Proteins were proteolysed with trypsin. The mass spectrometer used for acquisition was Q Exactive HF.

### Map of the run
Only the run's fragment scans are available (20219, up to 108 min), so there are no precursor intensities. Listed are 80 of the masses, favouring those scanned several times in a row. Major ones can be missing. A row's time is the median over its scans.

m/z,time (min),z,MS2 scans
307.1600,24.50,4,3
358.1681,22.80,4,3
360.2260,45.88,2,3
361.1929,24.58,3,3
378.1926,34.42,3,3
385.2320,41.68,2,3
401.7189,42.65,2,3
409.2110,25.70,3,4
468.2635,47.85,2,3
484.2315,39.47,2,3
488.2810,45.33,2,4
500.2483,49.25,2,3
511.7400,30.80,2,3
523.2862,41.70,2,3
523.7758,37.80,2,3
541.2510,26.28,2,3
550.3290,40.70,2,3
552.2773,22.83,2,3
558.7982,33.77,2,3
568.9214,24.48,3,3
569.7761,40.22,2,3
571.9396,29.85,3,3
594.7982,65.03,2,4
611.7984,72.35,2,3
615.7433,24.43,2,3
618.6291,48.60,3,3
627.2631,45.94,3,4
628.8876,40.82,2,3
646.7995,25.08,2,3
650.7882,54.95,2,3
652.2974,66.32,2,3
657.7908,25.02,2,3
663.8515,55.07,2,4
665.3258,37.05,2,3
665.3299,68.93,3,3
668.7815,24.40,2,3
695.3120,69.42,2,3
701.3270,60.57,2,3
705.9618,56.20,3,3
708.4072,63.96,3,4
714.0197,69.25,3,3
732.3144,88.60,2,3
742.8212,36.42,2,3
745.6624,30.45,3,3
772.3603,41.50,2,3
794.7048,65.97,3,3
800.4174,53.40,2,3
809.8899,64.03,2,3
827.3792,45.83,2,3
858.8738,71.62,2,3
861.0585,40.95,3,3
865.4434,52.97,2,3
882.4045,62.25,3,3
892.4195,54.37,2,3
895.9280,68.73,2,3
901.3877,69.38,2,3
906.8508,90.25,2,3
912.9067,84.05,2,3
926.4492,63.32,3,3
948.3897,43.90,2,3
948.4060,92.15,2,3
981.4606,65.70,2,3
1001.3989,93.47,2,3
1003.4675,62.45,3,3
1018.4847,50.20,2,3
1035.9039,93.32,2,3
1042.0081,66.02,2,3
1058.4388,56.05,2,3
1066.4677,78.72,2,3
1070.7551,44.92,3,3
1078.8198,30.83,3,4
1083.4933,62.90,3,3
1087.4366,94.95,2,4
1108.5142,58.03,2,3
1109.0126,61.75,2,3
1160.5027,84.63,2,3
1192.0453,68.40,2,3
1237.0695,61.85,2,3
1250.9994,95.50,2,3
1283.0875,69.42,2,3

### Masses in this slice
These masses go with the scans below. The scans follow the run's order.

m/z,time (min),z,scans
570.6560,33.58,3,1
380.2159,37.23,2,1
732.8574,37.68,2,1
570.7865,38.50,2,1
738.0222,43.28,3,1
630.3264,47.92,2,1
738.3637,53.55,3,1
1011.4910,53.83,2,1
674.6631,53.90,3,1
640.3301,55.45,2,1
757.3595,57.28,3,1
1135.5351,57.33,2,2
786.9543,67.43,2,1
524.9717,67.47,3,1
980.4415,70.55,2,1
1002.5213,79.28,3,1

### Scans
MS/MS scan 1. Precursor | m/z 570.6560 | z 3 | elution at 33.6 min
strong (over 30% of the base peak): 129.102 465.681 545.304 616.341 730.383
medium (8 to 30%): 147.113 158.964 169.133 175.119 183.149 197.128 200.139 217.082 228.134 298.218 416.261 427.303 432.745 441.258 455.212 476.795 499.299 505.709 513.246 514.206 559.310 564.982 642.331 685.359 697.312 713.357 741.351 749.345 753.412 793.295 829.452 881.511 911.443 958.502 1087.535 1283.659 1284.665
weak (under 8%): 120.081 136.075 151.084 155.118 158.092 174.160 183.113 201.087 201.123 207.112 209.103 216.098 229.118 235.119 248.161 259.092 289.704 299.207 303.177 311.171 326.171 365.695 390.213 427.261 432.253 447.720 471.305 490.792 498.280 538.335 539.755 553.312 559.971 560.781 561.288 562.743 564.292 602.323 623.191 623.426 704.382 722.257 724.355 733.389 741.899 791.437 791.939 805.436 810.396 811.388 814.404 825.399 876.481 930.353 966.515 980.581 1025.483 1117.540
Call: KVAKPVEEVNAEIQR (confidence 0.99)
Fragment ions:
m/z 158.09: y1-NH3
m/z 169.13: internal-PV-CO
m/z 175.12: y1
m/z 197.13: internal-PV
m/z 200.14: internal-AK
m/z 201.09: internal-AE
m/z 201.12: internal-VE-CO
m/z 229.12: internal-VE
m/z 259.09: internal-EE
m/z 299.21: b3
m/z 303.18: y2
m/z 326.17: internal-PVE
m/z 365.70: y6^2
m/z 416.26: y3
m/z 427.30: b4
m/z 432.25: b8-H2O^2
m/z 432.75: b8-NH3^2
m/z 441.26: b8^2
m/z 455.21: internal-PVEE
m/z 490.79: b9^2
m/z 545.30: y4
m/z 564.98: precursor-NH3^3
m/z 616.34: y5
m/z 623.43: b6
m/z 642.33: y11^2
m/z 713.36: y6-NH3
m/z 730.38: y6
m/z 733.39: y13-NH3^2
m/z 741.90: y13^2
m/z 791.44: y14^2
m/z 791.94: y14^2 M+1
m/z 829.45: y7
m/z 881.51: b8
m/z 958.50: y8
m/z 980.58: b9
m/z 1087.54: y9
m/z 1283.66: y11
m/z 1284.67: y11 M+1

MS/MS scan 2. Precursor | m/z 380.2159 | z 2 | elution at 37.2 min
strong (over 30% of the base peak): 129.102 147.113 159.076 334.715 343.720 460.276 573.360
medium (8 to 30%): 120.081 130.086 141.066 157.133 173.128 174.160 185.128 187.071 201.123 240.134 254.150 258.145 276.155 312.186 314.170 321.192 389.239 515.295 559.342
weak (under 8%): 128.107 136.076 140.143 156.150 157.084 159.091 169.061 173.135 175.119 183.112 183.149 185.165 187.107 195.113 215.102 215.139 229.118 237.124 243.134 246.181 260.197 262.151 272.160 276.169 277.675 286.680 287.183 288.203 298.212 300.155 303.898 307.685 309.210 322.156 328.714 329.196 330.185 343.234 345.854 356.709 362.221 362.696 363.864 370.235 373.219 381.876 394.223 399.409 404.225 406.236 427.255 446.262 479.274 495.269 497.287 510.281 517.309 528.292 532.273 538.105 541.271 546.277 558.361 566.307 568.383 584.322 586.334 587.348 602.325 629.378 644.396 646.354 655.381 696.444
Call: DAIALEK (confidence 0.90)
Fragment ions:
m/z 129.10: y1-H2O
m/z 130.09: y1-NH3
m/z 147.11: y1
m/z 159.08: a2
m/z 169.06: b2-H2O
m/z 187.07: b2
m/z 258.15: y2-H2O
m/z 272.16: a3
m/z 276.16: y2
m/z 287.18: y5^2
m/z 298.21: internal-IAL
m/z 300.16: b3
m/z 314.17: internal-ALE
m/z 389.24: y3
m/z 427.26: internal-IALE
m/z 460.28: y4
m/z 573.36: y5
m/z 644.40: y6

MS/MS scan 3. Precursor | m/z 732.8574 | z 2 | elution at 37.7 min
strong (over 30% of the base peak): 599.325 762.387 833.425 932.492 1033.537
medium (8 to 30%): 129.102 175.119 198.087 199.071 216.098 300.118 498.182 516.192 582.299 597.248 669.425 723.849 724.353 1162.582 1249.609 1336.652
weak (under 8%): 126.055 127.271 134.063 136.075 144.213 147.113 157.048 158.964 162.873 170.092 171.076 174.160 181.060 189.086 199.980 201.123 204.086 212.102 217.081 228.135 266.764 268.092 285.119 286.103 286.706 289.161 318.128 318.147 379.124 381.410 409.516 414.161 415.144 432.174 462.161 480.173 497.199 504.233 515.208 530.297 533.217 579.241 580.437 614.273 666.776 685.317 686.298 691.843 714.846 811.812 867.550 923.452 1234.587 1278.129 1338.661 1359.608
Call: QSSETVAYPNVNR (confidence 0.99)
Fragment ions:
m/z 136.08: imm Y
m/z 175.12: y1
m/z 189.09: internal-SE-CO
m/z 198.09: b2-H2O
m/z 199.07: b2-NH3
m/z 201.12: internal-TV
m/z 212.10: internal-PN
m/z 216.10: b2
m/z 217.08: internal-SE
m/z 285.12: b3-H2O
m/z 286.10: b3-NH3
m/z 289.16: y2
m/z 300.12: internal-SET-H2O
m/z 318.13: internal-SET
m/z 414.16: b4-H2O
m/z 415.14: b4-NH3
m/z 432.17: b4
m/z 515.21: b5-H2O
m/z 516.19: b5-NH3
m/z 533.22: b5
m/z 582.30: y5-NH3
m/z 599.33: y5
m/z 614.27: b6-H2O
m/z 685.32: b7-H2O
m/z 686.30: b7-NH3
m/z 723.85: precursor-H2O^2
m/z 724.35: precursor-H2O^2 M+1
m/z 762.39: y6
m/z 833.43: y7
m/z 932.49: y8
m/z 1033.54: y9
m/z 1162.58: y10
m/z 1249.61: y11
m/z 1336.65: y12

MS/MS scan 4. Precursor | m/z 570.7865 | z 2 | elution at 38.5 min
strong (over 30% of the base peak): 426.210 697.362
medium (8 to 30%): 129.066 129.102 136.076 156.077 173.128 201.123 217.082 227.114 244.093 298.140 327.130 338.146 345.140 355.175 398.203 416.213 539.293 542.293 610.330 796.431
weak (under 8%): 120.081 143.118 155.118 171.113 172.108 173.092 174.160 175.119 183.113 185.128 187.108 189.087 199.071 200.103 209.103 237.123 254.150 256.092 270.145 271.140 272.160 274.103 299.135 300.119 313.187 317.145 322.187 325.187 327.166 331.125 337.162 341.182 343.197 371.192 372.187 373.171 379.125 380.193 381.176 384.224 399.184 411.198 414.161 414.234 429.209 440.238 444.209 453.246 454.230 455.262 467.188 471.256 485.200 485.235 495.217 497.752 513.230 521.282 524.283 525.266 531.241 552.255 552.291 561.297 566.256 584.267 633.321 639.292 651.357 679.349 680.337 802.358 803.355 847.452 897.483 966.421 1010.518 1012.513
Call: AGDTVSAIAQAH (confidence 0.99)
Fragment ions:
m/z 129.07: b2
m/z 156.08: y1
m/z 172.11: internal-AQ-CO
m/z 173.13: internal-TV-CO
m/z 183.11: internal-TV-H2O
m/z 185.13: internal-AI
m/z 187.11: internal-VS
m/z 189.09: internal-DT-CO
m/z 199.07: internal-DT-H2O
m/z 200.10: internal-AQ
m/z 201.12: internal-TV
m/z 209.10: y2-H2O
m/z 217.08: internal-DT
m/z 227.11: y2
m/z 244.09: b3
m/z 254.15: internal-SAI-H2O
m/z 256.09: internal-GDT-H2O
m/z 271.14: internal-AQA
m/z 272.16: internal-SAI
m/z 274.10: internal-GDT
m/z 313.19: internal-IAQ
m/z 317.15: a4
m/z 327.13: b4-H2O
m/z 337.16: y3-H2O
m/z 338.15: y3-NH3
m/z 343.20: internal-SAIA
m/z 345.14: b4
m/z 355.18: y3
m/z 373.17: internal-GDTV
m/z 384.22: internal-AIAQ
m/z 416.21: a5
m/z 426.21: y4
m/z 440.24: y9-H2O^2
m/z 444.21: b5
m/z 497.75: y10-H2O^2
m/z 513.23: b6-H2O
m/z 531.24: b6
m/z 539.29: y5
m/z 584.27: b7-H2O
m/z 610.33: y6
m/z 679.35: y7-H2O
m/z 680.34: y7-NH3
m/z 697.36: y7
m/z 796.43: y8
m/z 897.48: y9
m/z 1012.51: y10

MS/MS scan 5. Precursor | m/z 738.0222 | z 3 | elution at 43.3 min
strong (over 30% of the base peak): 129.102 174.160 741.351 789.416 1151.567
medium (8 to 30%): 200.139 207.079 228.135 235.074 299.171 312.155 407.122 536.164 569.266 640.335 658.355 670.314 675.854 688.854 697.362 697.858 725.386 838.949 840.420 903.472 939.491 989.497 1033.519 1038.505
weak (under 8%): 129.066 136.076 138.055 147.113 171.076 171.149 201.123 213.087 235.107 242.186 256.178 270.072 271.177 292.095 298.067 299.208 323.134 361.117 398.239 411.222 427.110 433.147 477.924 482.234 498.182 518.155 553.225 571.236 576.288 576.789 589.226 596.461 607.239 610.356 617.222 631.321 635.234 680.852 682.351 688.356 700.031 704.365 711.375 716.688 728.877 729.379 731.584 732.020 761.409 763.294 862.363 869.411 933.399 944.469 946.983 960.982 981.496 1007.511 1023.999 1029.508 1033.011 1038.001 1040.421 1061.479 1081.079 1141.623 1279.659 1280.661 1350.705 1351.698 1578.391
Call: M(+15.99)SGDEVGAVAKPDVVATSGSYR (confidence 0.99)
Fragment ions:
m/z 129.07: internal-GA
m/z 136.08: imm Y
m/z 171.08: b2-CH4SO
m/z 200.14: internal-AK
m/z 207.08: a2
m/z 213.09: internal-PD
m/z 228.14: internal-VGA
m/z 235.07: b2
m/z 292.10: b3
m/z 299.17: internal-GAVA
m/z 299.21: internal-VAK
m/z 312.16: internal-PDV
m/z 407.12: b4
m/z 411.22: internal-PDVV
m/z 482.23: y4
m/z 518.16: b5-H2O
m/z 536.16: b5
m/z 569.27: y5
m/z 571.24: b6-CH4SO
m/z 576.29: y11^2
m/z 607.24: a6
m/z 617.22: b6-H2O
m/z 635.23: b6
m/z 640.34: y12^2
m/z 670.31: y6
m/z 675.85: y13^2
m/z 716.69: precursor-CH4SO^3
m/z 725.39: y14^2
m/z 732.02: precursor-H2O^3
m/z 741.35: y7
m/z 763.29: b8
m/z 789.42: y16^2
m/z 838.95: y17^2
m/z 840.42: y8
m/z 862.36: b9
m/z 903.47: y18^2
m/z 933.40: b10
m/z 939.49: y9
m/z 960.98: y19^2
m/z 989.50: y20^2
m/z 1024.00: y21-H2O^2
m/z 1033.01: y21^2
m/z 1033.52: y21^2 M+1
m/z 1151.57: y11
m/z 1279.66: y12
m/z 1280.66: y12 M+1
m/z 1350.71: y13
m/z 1351.70: y13 M+1

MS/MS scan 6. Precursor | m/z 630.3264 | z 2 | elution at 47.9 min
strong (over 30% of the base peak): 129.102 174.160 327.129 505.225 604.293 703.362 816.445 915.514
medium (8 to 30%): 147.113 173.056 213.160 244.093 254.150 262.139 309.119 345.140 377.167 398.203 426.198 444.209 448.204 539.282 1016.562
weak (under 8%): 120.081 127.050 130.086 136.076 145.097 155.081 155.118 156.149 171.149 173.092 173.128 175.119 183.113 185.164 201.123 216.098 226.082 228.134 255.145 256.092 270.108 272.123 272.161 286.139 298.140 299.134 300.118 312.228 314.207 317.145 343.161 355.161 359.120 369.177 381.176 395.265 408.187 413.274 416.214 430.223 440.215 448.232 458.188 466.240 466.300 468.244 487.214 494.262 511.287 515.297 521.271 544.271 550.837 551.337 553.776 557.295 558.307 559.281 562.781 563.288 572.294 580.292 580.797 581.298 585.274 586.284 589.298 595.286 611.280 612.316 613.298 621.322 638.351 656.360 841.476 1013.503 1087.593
Call: GDATVLVVGADDK (confidence 0.99)
Fragment ions:
m/z 129.10: y1-H2O
m/z 130.09: y1-NH3
m/z 145.10: internal-AT-CO
m/z 147.11: y1
m/z 155.08: internal-AT-H2O
m/z 173.06: b2
m/z 173.09: internal-AT
m/z 173.13: internal-TV-CO
m/z 183.11: internal-TV-H2O
m/z 185.16: internal-VL-CO
m/z 201.12: internal-TV
m/z 213.16: internal-VL
m/z 216.10: a3
m/z 226.08: b3-H2O
m/z 228.13: internal-VGA
m/z 244.09: b3
m/z 254.15: internal-ATV-H2O
m/z 262.14: y2
m/z 272.16: internal-ATV
m/z 312.23: internal-VLV
m/z 314.21: internal-TVL
m/z 317.15: a4
m/z 327.13: b4-H2O
m/z 343.16: internal-VGAD
m/z 345.14: b4
m/z 359.12: internal-GADD
m/z 377.17: y3
m/z 413.27: internal-TVLV
m/z 416.21: a5
m/z 426.20: b5-H2O
m/z 444.21: b5
m/z 448.20: y4
m/z 487.21: y5-H2O
m/z 505.23: y5
m/z 539.28: b6-H2O
m/z 557.30: b6
m/z 586.28: y6-H2O
m/z 604.29: y6
m/z 621.32: precursor-H2O^2
m/z 638.35: b7-H2O
m/z 656.36: b7
m/z 703.36: y7
m/z 816.45: y8
m/z 915.51: y9
m/z 1016.56: y10
m/z 1087.59: y11

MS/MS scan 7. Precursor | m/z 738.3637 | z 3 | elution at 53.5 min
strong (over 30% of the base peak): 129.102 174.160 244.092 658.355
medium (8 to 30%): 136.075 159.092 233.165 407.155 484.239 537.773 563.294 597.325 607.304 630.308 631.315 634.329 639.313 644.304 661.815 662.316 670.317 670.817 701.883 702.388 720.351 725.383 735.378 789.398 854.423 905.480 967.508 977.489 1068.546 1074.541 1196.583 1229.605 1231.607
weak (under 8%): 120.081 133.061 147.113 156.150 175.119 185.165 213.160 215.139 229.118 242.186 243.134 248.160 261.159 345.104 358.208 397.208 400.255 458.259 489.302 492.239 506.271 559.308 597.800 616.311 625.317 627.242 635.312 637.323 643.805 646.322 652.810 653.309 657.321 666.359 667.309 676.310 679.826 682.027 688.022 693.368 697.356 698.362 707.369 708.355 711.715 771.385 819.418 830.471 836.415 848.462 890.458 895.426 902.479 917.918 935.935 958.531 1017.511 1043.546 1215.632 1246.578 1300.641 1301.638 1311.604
Call: none found
Part of the spectrum fits: SKELTTEIDNNIEQISSYK, 3+, precursor 738.04. Ions: y1 147.11, y3 397.21, b4 458.26, y4 484.24, b5 559.31, y5 597.33, y6 725.38, b7 789.40, y7 854.42, b8 902.48, y8 967.51, b9 1017.51

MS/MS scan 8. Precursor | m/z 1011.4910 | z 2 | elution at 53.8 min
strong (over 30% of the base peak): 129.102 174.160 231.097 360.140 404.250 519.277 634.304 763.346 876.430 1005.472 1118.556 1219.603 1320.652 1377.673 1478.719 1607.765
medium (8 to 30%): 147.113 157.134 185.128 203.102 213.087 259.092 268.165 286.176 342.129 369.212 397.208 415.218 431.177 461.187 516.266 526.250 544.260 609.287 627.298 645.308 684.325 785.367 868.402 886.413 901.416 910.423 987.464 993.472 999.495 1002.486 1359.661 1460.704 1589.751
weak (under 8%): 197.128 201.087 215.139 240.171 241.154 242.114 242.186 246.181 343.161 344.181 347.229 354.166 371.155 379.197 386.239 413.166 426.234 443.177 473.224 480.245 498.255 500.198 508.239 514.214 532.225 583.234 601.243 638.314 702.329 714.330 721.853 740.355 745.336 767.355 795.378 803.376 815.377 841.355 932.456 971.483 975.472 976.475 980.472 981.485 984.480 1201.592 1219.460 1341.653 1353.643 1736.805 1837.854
Call: ALTEETGTTIEIEDDGTVK (confidence 0.99)
Fragment ions:
m/z 129.10: y1-H2O
m/z 147.11: y1
m/z 157.13: a2
m/z 185.13: b2
m/z 197.13: internal-LT-H2O
m/z 203.10: internal-TT
m/z 213.09: internal-TE-H2O
m/z 215.14: internal-LT
m/z 231.10: internal-TE
m/z 246.18: y2
m/z 259.09: internal-EE
m/z 268.17: b3-H2O
m/z 286.18: b3
m/z 342.13: internal-TEE-H2O
m/z 344.18: internal-LTE
m/z 347.23: y3
m/z 360.14: internal-TEE
m/z 386.24: y4-H2O
m/z 397.21: b4-H2O
m/z 404.25: y4
m/z 415.22: b4
m/z 461.19: internal-TEET
m/z 473.22: internal-LTEE
m/z 516.27: a5
m/z 519.28: y5
m/z 526.25: b5-H2O
m/z 544.26: b5
m/z 627.30: b6-H2O
m/z 634.30: y6
m/z 645.31: b6
m/z 684.33: b7-H2O
m/z 702.33: b7
m/z 745.34: y7-H2O
m/z 763.35: y7
m/z 785.37: b8-H2O
m/z 795.38: y15-H2O^2
m/z 803.38: b8
m/z 876.43: y8
m/z 886.41: b9-H2O
m/z 910.42: y17-H2O^2
m/z 987.46: y9-H2O
m/z 999.50: b10-H2O
m/z 1002.49: precursor-H2O^2
m/z 1005.47: y9
m/z 1118.56: y10
m/z 1201.59: y11-H2O
m/z 1219.60: y11
m/z 1320.65: y12
m/z 1359.66: y13-H2O
m/z 1377.67: y13
m/z 1460.70: y14-H2O
m/z 1478.72: y14
m/z 1589.75: y15-H2O
m/z 1607.77: y15
m/z 1736.81: y16
m/z 1837.85: y17

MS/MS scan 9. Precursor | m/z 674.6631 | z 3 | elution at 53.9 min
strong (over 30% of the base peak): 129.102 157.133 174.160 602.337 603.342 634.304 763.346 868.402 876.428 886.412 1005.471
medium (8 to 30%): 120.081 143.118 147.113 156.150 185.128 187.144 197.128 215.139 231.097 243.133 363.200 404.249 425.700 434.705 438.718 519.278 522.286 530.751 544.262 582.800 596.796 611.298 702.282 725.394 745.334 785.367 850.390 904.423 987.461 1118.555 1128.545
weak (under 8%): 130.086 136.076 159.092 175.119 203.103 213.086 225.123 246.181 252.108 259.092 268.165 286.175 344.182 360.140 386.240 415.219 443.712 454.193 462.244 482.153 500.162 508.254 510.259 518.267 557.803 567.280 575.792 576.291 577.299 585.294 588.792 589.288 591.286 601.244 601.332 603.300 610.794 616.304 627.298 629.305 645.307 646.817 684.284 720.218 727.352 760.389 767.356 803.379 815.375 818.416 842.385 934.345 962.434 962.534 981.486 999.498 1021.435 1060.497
Same neutral mass as scan 8, at another charge and at about the same time. The peaks in common include that scan's y2, y4, y5, y6, y7, y8, y9 and y10.
Call: ALTEETGTTIEIEDDGTVK (confidence 0.99)
Fragment ions:
m/z 129.10: y1-H2O
m/z 130.09: y1-NH3
m/z 147.11: y1
m/z 157.13: a2
m/z 185.13: b2
m/z 187.14: internal-LT-CO
m/z 197.13: internal-LT-H2O
m/z 203.10: internal-TT
m/z 213.09: internal-TE-H2O
m/z 215.14: internal-LT
m/z 225.12: internal-IE-H2O
m/z 231.10: internal-TE
m/z 243.13: internal-IE
m/z 246.18: y2
m/z 259.09: internal-EE
m/z 268.17: b3-H2O
m/z 286.18: b3
m/z 344.18: internal-LTE
m/z 360.14: internal-TEE
m/z 386.24: y4-H2O
m/z 404.25: y4
m/z 415.22: b4
m/z 438.72: y8^2
m/z 519.28: y5
m/z 544.26: b5
m/z 627.30: b6-H2O
m/z 634.30: y6
m/z 645.31: b6
m/z 745.33: y7-H2O
m/z 763.35: y7
m/z 785.37: b8-H2O
m/z 803.38: b8
m/z 876.43: y8
m/z 886.41: b9-H2O
m/z 904.42: b9
m/z 987.46: y9-H2O
m/z 999.50: b10-H2O
m/z 1005.47: y9
m/z 1118.56: y10
m/z 1128.55: b11-H2O

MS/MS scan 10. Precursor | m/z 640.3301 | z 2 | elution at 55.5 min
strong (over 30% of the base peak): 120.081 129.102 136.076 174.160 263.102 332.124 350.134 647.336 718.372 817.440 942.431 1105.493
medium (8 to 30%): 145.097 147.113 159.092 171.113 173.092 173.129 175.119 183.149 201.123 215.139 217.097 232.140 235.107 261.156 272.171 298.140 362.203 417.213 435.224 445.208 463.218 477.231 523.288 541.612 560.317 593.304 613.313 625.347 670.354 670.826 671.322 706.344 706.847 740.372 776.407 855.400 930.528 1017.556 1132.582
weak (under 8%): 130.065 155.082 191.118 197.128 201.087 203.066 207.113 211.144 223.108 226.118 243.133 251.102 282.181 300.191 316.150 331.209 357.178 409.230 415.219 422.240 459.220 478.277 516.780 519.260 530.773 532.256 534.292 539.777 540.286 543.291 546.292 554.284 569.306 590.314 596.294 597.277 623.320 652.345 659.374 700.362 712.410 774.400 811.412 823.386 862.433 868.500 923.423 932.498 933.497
Call: FDSLVAGLDTNK (confidence 0.99)
Fragment ions:
m/z 120.08: imm F
m/z 129.10: y1-H2O
m/z 147.11: y1
m/z 235.11: a2
m/z 261.16: y2
m/z 263.10: b2
m/z 282.18: internal-SLV-H2O
m/z 298.14: internal-DSL-H2O
m/z 300.19: internal-SLV
m/z 316.15: internal-DSL
m/z 332.12: b3-H2O
m/z 350.13: b3
m/z 357.18: internal-AGLD
m/z 362.20: y3
m/z 415.22: internal-DSLV
m/z 435.22: a4
m/z 445.21: b4-H2O
m/z 459.22: y4-H2O
m/z 463.22: b4
m/z 477.23: y4
m/z 590.31: y5
m/z 647.34: y6
m/z 700.36: y7-H2O
m/z 718.37: y7
m/z 817.44: y8
m/z 930.53: y9
m/z 1017.56: y10
m/z 1132.58: y11

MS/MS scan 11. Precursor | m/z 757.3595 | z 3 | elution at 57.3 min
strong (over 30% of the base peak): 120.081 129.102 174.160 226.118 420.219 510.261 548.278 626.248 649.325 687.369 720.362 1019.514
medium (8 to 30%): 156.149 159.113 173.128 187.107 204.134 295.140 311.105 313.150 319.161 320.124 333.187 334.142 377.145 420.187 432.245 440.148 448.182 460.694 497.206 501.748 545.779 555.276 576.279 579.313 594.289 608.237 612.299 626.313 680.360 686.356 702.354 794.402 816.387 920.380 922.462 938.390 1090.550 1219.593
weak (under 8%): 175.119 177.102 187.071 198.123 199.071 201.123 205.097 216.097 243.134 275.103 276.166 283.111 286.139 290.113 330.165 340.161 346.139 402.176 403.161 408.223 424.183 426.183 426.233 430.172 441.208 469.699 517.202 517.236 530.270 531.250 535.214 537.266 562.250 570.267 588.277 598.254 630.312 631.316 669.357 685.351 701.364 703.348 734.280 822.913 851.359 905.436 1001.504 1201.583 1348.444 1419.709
Call: SVM(+15.99)YEPQSIEAPQNTFIDGK (confidence 0.99)
Fragment ions:
m/z 120.08: imm F
m/z 129.10: y1-H2O
m/z 159.11: a2
m/z 187.11: b2
m/z 204.13: y2
m/z 286.14: internal-IDG
m/z 295.14: internal-PQS-H2O
m/z 313.15: internal-PQS
m/z 319.16: y3
m/z 330.17: internal-SIE
m/z 334.14: b3
m/z 340.16: internal-PQN
m/z 426.23: internal-PQSI
m/z 432.25: y4
m/z 440.15: internal-M(+15.99)YE
m/z 441.21: internal-PQNT
m/z 497.21: b4
m/z 501.75: y9-NH3^2
m/z 510.26: y9^2
m/z 537.27: y10-NH3^2
m/z 545.78: y10^2
m/z 555.28: internal-PQSIE
m/z 562.25: b5-CH4SO
m/z 579.31: y5
m/z 588.28: internal-PQNTF
m/z 598.25: a5
m/z 608.24: b5-H2O
m/z 626.25: b5
m/z 626.31: internal-PQSIEA
m/z 680.36: y6
m/z 701.36: internal-PQNTFI
m/z 794.40: y7
m/z 822.91: y15^2
m/z 851.36: b7
m/z 905.44: y8-NH3
m/z 920.38: b8-H2O
m/z 922.46: y8
m/z 938.39: b8
m/z 1001.50: y9-H2O
m/z 1019.51: y9
m/z 1090.55: y10
m/z 1201.58: y11-H2O
m/z 1219.59: y11
m/z 1419.71: y13

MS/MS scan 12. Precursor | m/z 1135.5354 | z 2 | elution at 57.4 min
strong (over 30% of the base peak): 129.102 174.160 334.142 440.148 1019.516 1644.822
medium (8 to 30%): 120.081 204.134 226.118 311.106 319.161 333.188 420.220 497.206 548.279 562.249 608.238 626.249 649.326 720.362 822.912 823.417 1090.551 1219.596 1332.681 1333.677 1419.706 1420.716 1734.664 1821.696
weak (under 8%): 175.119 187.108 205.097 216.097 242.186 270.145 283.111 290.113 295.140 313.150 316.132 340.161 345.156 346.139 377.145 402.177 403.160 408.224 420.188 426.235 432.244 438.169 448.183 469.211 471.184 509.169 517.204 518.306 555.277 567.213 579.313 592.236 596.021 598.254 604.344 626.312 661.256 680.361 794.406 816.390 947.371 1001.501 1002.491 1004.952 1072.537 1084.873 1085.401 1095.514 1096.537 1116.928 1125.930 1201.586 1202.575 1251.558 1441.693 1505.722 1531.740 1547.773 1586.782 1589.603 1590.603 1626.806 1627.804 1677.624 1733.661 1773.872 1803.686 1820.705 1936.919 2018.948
The same neutral mass as scan 11, in a different charge state and at about the same time. The peaks in common include scan 11's y5, y6, y7, y9, y10, y11, y13 and y15^2.
Call: SVM(+15.99)YEPQSIEAPQNTFIDGK (confidence 0.99)
Fragment ions:
m/z 120.08: imm F
m/z 129.10: y1-H2O
m/z 187.11: b2
m/z 204.13: y2
m/z 216.10: internal-QS
m/z 226.12: internal-PQ
m/z 270.15: b3-CH4SO
m/z 283.11: internal-M(+15.99)Y-CO
m/z 295.14: internal-PQS-H2O
m/z 311.11: internal-M(+15.99)Y
m/z 313.15: internal-PQS
m/z 316.13: b3-H2O
m/z 319.16: y3
m/z 334.14: b3
m/z 340.16: internal-PQN
m/z 426.24: internal-PQSI
m/z 432.24: y4
m/z 440.15: internal-M(+15.99)YE
m/z 469.21: a4
m/z 497.21: b4
m/z 555.28: internal-PQSIE
m/z 562.25: b5-CH4SO
m/z 579.31: y5
m/z 598.25: a5
m/z 608.24: b5-H2O
m/z 626.25: b5
m/z 626.31: internal-PQSIEA
m/z 680.36: y6
m/z 794.41: y7
m/z 822.91: y15^2
m/z 823.42: y15^2 M+1
m/z 1001.50: y9-H2O
m/z 1002.49: y9-NH3
m/z 1019.52: y9
m/z 1072.54: y10-H2O
m/z 1090.55: y10
m/z 1201.59: y11-H2O
m/z 1202.58: y11-NH3
m/z 1219.60: y11
m/z 1251.56: b11
m/z 1332.68: y12
m/z 1333.68: y12 M+1
m/z 1419.71: y13
m/z 1420.72: y13 M+1
m/z 1547.77: y14
m/z 1626.81: y15-H2O
m/z 1627.80: y15-NH3
m/z 1644.82: y15
m/z 1773.87: y16
m/z 1936.92: y17

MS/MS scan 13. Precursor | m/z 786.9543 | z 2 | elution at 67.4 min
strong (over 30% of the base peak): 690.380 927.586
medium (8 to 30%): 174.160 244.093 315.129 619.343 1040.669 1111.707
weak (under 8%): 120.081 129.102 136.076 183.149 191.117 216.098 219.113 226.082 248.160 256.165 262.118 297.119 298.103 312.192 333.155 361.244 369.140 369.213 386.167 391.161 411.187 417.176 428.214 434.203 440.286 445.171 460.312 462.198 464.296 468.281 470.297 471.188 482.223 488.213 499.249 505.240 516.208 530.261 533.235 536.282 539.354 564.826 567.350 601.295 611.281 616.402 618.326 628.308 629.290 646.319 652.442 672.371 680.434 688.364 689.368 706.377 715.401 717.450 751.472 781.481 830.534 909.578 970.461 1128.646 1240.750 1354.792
Call: AFNEALPLTGVVLTK (confidence 0.99)
Fragment ions:
m/z 120.08: imm F
m/z 129.10: y1-H2O
m/z 191.12: a2
m/z 219.11: b2
m/z 248.16: y2
m/z 256.17: internal-GVV
m/z 297.12: internal-NEA-H2O
m/z 312.19: internal-PLT
m/z 315.13: internal-NEA
m/z 333.16: b3
m/z 361.24: y3
m/z 369.21: internal-PLTG
m/z 391.16: internal-FNE
m/z 428.21: internal-NEAL
m/z 434.20: a4
m/z 445.17: b4-NH3
m/z 460.31: y4
m/z 462.20: b4
m/z 464.30: y9^2
m/z 468.28: internal-PLTGV
m/z 505.24: a5
m/z 516.21: b5-NH3
m/z 533.24: b5
m/z 567.35: internal-PLTGVV
m/z 616.40: y6
m/z 618.33: a6
m/z 628.31: b6-H2O
m/z 629.29: b6-NH3
m/z 646.32: b6
m/z 717.45: y7
m/z 830.53: y8
m/z 909.58: y9-H2O
m/z 927.59: y9
m/z 1040.67: y10
m/z 1111.71: y11
m/z 1240.75: y12
m/z 1354.79: y13

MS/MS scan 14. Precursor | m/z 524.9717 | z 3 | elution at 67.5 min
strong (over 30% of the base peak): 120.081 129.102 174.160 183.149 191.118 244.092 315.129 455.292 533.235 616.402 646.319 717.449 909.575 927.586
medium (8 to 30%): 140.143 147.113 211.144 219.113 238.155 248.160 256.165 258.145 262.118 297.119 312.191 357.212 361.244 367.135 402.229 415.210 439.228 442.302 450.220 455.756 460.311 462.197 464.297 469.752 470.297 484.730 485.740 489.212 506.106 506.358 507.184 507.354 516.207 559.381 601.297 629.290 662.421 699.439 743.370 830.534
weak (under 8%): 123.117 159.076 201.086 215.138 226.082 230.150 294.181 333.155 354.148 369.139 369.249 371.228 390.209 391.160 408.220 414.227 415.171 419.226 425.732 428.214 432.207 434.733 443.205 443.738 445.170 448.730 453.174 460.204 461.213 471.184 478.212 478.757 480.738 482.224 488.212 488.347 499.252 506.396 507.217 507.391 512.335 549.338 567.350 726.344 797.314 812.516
Same neutral mass as scan 13, in a different charge state and at about the same time. The peaks in common include that scan's y2, y3, y4, y6, y7, y8, y9 and y9^2.
Call: AFNEALPLTGVVLTK (confidence 0.99)
Fragment ions:
m/z 120.08: imm F
m/z 129.10: y1-H2O
m/z 147.11: y1
m/z 159.08: internal-TG
m/z 183.15: internal-LP-CO
m/z 191.12: a2
m/z 201.09: internal-EA
m/z 211.14: internal-LP
m/z 215.14: internal-LT
m/z 219.11: b2
m/z 226.08: internal-NE-H2O
m/z 230.15: y2-H2O
m/z 244.09: internal-NE
m/z 248.16: y2
m/z 256.17: internal-GVV
m/z 258.15: internal-TGV
m/z 262.12: internal-FN
m/z 294.18: internal-PLT-H2O
m/z 297.12: internal-NEA-H2O
m/z 312.19: internal-PLT
m/z 315.13: internal-NEA
m/z 333.16: b3
m/z 357.21: internal-TGVV
m/z 361.24: y3
m/z 369.25: internal-GVVL
m/z 371.23: internal-LTGV
m/z 391.16: internal-FNE
m/z 428.21: internal-NEAL
m/z 442.30: y4-H2O
m/z 445.17: b4-NH3
m/z 455.29: y9-H2O^2
m/z 460.31: y4
m/z 462.20: b4
m/z 464.30: y9^2
m/z 516.21: b5-NH3
m/z 533.24: b5
m/z 559.38: y5
m/z 567.35: internal-PLTGVV
m/z 616.40: y6
m/z 629.29: b6-NH3
m/z 646.32: b6
m/z 699.44: y7-H2O
m/z 717.45: y7
m/z 726.34: b7-NH3
m/z 743.37: b7
m/z 812.52: y8-H2O
m/z 830.53: y8
m/z 909.58: y9-H2O
m/z 927.59: y9

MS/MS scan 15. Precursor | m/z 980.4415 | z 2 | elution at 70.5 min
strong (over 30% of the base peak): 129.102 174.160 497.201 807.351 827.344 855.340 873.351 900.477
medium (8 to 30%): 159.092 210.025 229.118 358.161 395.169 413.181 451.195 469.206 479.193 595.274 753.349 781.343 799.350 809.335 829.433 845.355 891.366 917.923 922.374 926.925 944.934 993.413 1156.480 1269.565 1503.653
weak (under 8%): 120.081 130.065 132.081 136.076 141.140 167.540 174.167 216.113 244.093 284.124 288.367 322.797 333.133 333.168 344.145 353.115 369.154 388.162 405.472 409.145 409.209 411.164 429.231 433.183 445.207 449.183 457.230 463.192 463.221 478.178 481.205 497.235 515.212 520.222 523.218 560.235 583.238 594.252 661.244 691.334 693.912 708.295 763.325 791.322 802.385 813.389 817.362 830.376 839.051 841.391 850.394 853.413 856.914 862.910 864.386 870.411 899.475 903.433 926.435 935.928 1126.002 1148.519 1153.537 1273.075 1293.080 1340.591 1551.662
Call: LDEVYALYADPDADFDK (confidence 0.90)
Fragment ions:
m/z 120.08: imm F
m/z 129.10: y1-H2O
m/z 136.08: imm Y
m/z 229.12: b2
m/z 358.16: b3
m/z 409.21: y3
m/z 429.23: a4
m/z 457.23: b4
m/z 595.27: y5
m/z 691.33: b6
m/z 807.35: y7
m/z 922.37: y8
m/z 993.41: y9
m/z 1153.54: b10
m/z 1156.48: y10
m/z 1269.57: y11
m/z 1340.59: y12
m/z 1503.65: y13
m/z 1551.66: b14

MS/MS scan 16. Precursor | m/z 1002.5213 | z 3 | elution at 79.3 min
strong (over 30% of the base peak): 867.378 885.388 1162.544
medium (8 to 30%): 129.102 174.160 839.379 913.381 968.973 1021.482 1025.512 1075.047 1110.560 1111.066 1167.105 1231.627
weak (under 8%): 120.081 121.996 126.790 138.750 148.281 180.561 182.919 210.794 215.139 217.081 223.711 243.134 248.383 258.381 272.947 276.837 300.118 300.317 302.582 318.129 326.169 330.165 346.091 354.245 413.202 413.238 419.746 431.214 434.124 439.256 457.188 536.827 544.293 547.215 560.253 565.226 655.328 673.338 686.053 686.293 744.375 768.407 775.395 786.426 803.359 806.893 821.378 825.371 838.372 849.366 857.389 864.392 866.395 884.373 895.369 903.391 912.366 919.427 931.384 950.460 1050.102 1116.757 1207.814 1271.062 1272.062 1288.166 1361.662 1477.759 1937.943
Call: TDTLLEIAVLPLDSYAKPDIEANYQGR (confidence 0.90)
Fragment ions:
m/z 217.08: b2
m/z 300.12: b3-H2O
m/z 318.13: b3
m/z 326.17: internal-PLD
m/z 330.17: internal-DTL
m/z 413.20: b4-H2O
m/z 413.24: internal-EIAV
m/z 431.21: b4
m/z 439.26: internal-LPLD
m/z 544.29: b5
m/z 655.33: b6-H2O
m/z 673.34: b6
m/z 768.41: b7-H2O
m/z 786.43: b7
m/z 950.46: y8
m/z 968.97: y17^2
m/z 1025.51: y18^2
m/z 1075.05: y19^2
m/z 1110.56: y20^2
m/z 1111.07: y20^2 M+1
m/z 1162.54: y10
m/z 1167.11: y21^2
m/z 1231.63: y22^2
m/z 1288.17: y23^2
m/z 1361.66: y12

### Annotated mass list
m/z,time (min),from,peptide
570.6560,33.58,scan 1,KVAKPVEEVNAEIQR
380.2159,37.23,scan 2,DAIALEK
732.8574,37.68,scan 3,QSSETVAYPNVNR
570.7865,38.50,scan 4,AGDTVSAIAQAH
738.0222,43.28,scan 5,M(+15.99)SGDEVGAVAKPDVVATSGSYR
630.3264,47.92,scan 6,GDATVLVVGADDK
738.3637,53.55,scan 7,no label
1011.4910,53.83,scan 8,ALTEETGTTIEIEDDGTVK
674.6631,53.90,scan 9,ALTEETGTTIEIEDDGTVK
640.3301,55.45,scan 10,FDSLVAGLDTNK
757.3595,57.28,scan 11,SVM(+15.99)YEPQSIEAPQNTFIDGK
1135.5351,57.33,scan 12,SVM(+15.99)YEPQSIEAPQNTFIDGK
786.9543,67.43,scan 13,AFNEALPLTGVVLTK
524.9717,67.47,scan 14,AFNEALPLTGVVLTK
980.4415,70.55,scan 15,LDEVYALYADPDADFDK
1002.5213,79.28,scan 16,TDTLLEIAVLPLDSYAKPDIEANYQGR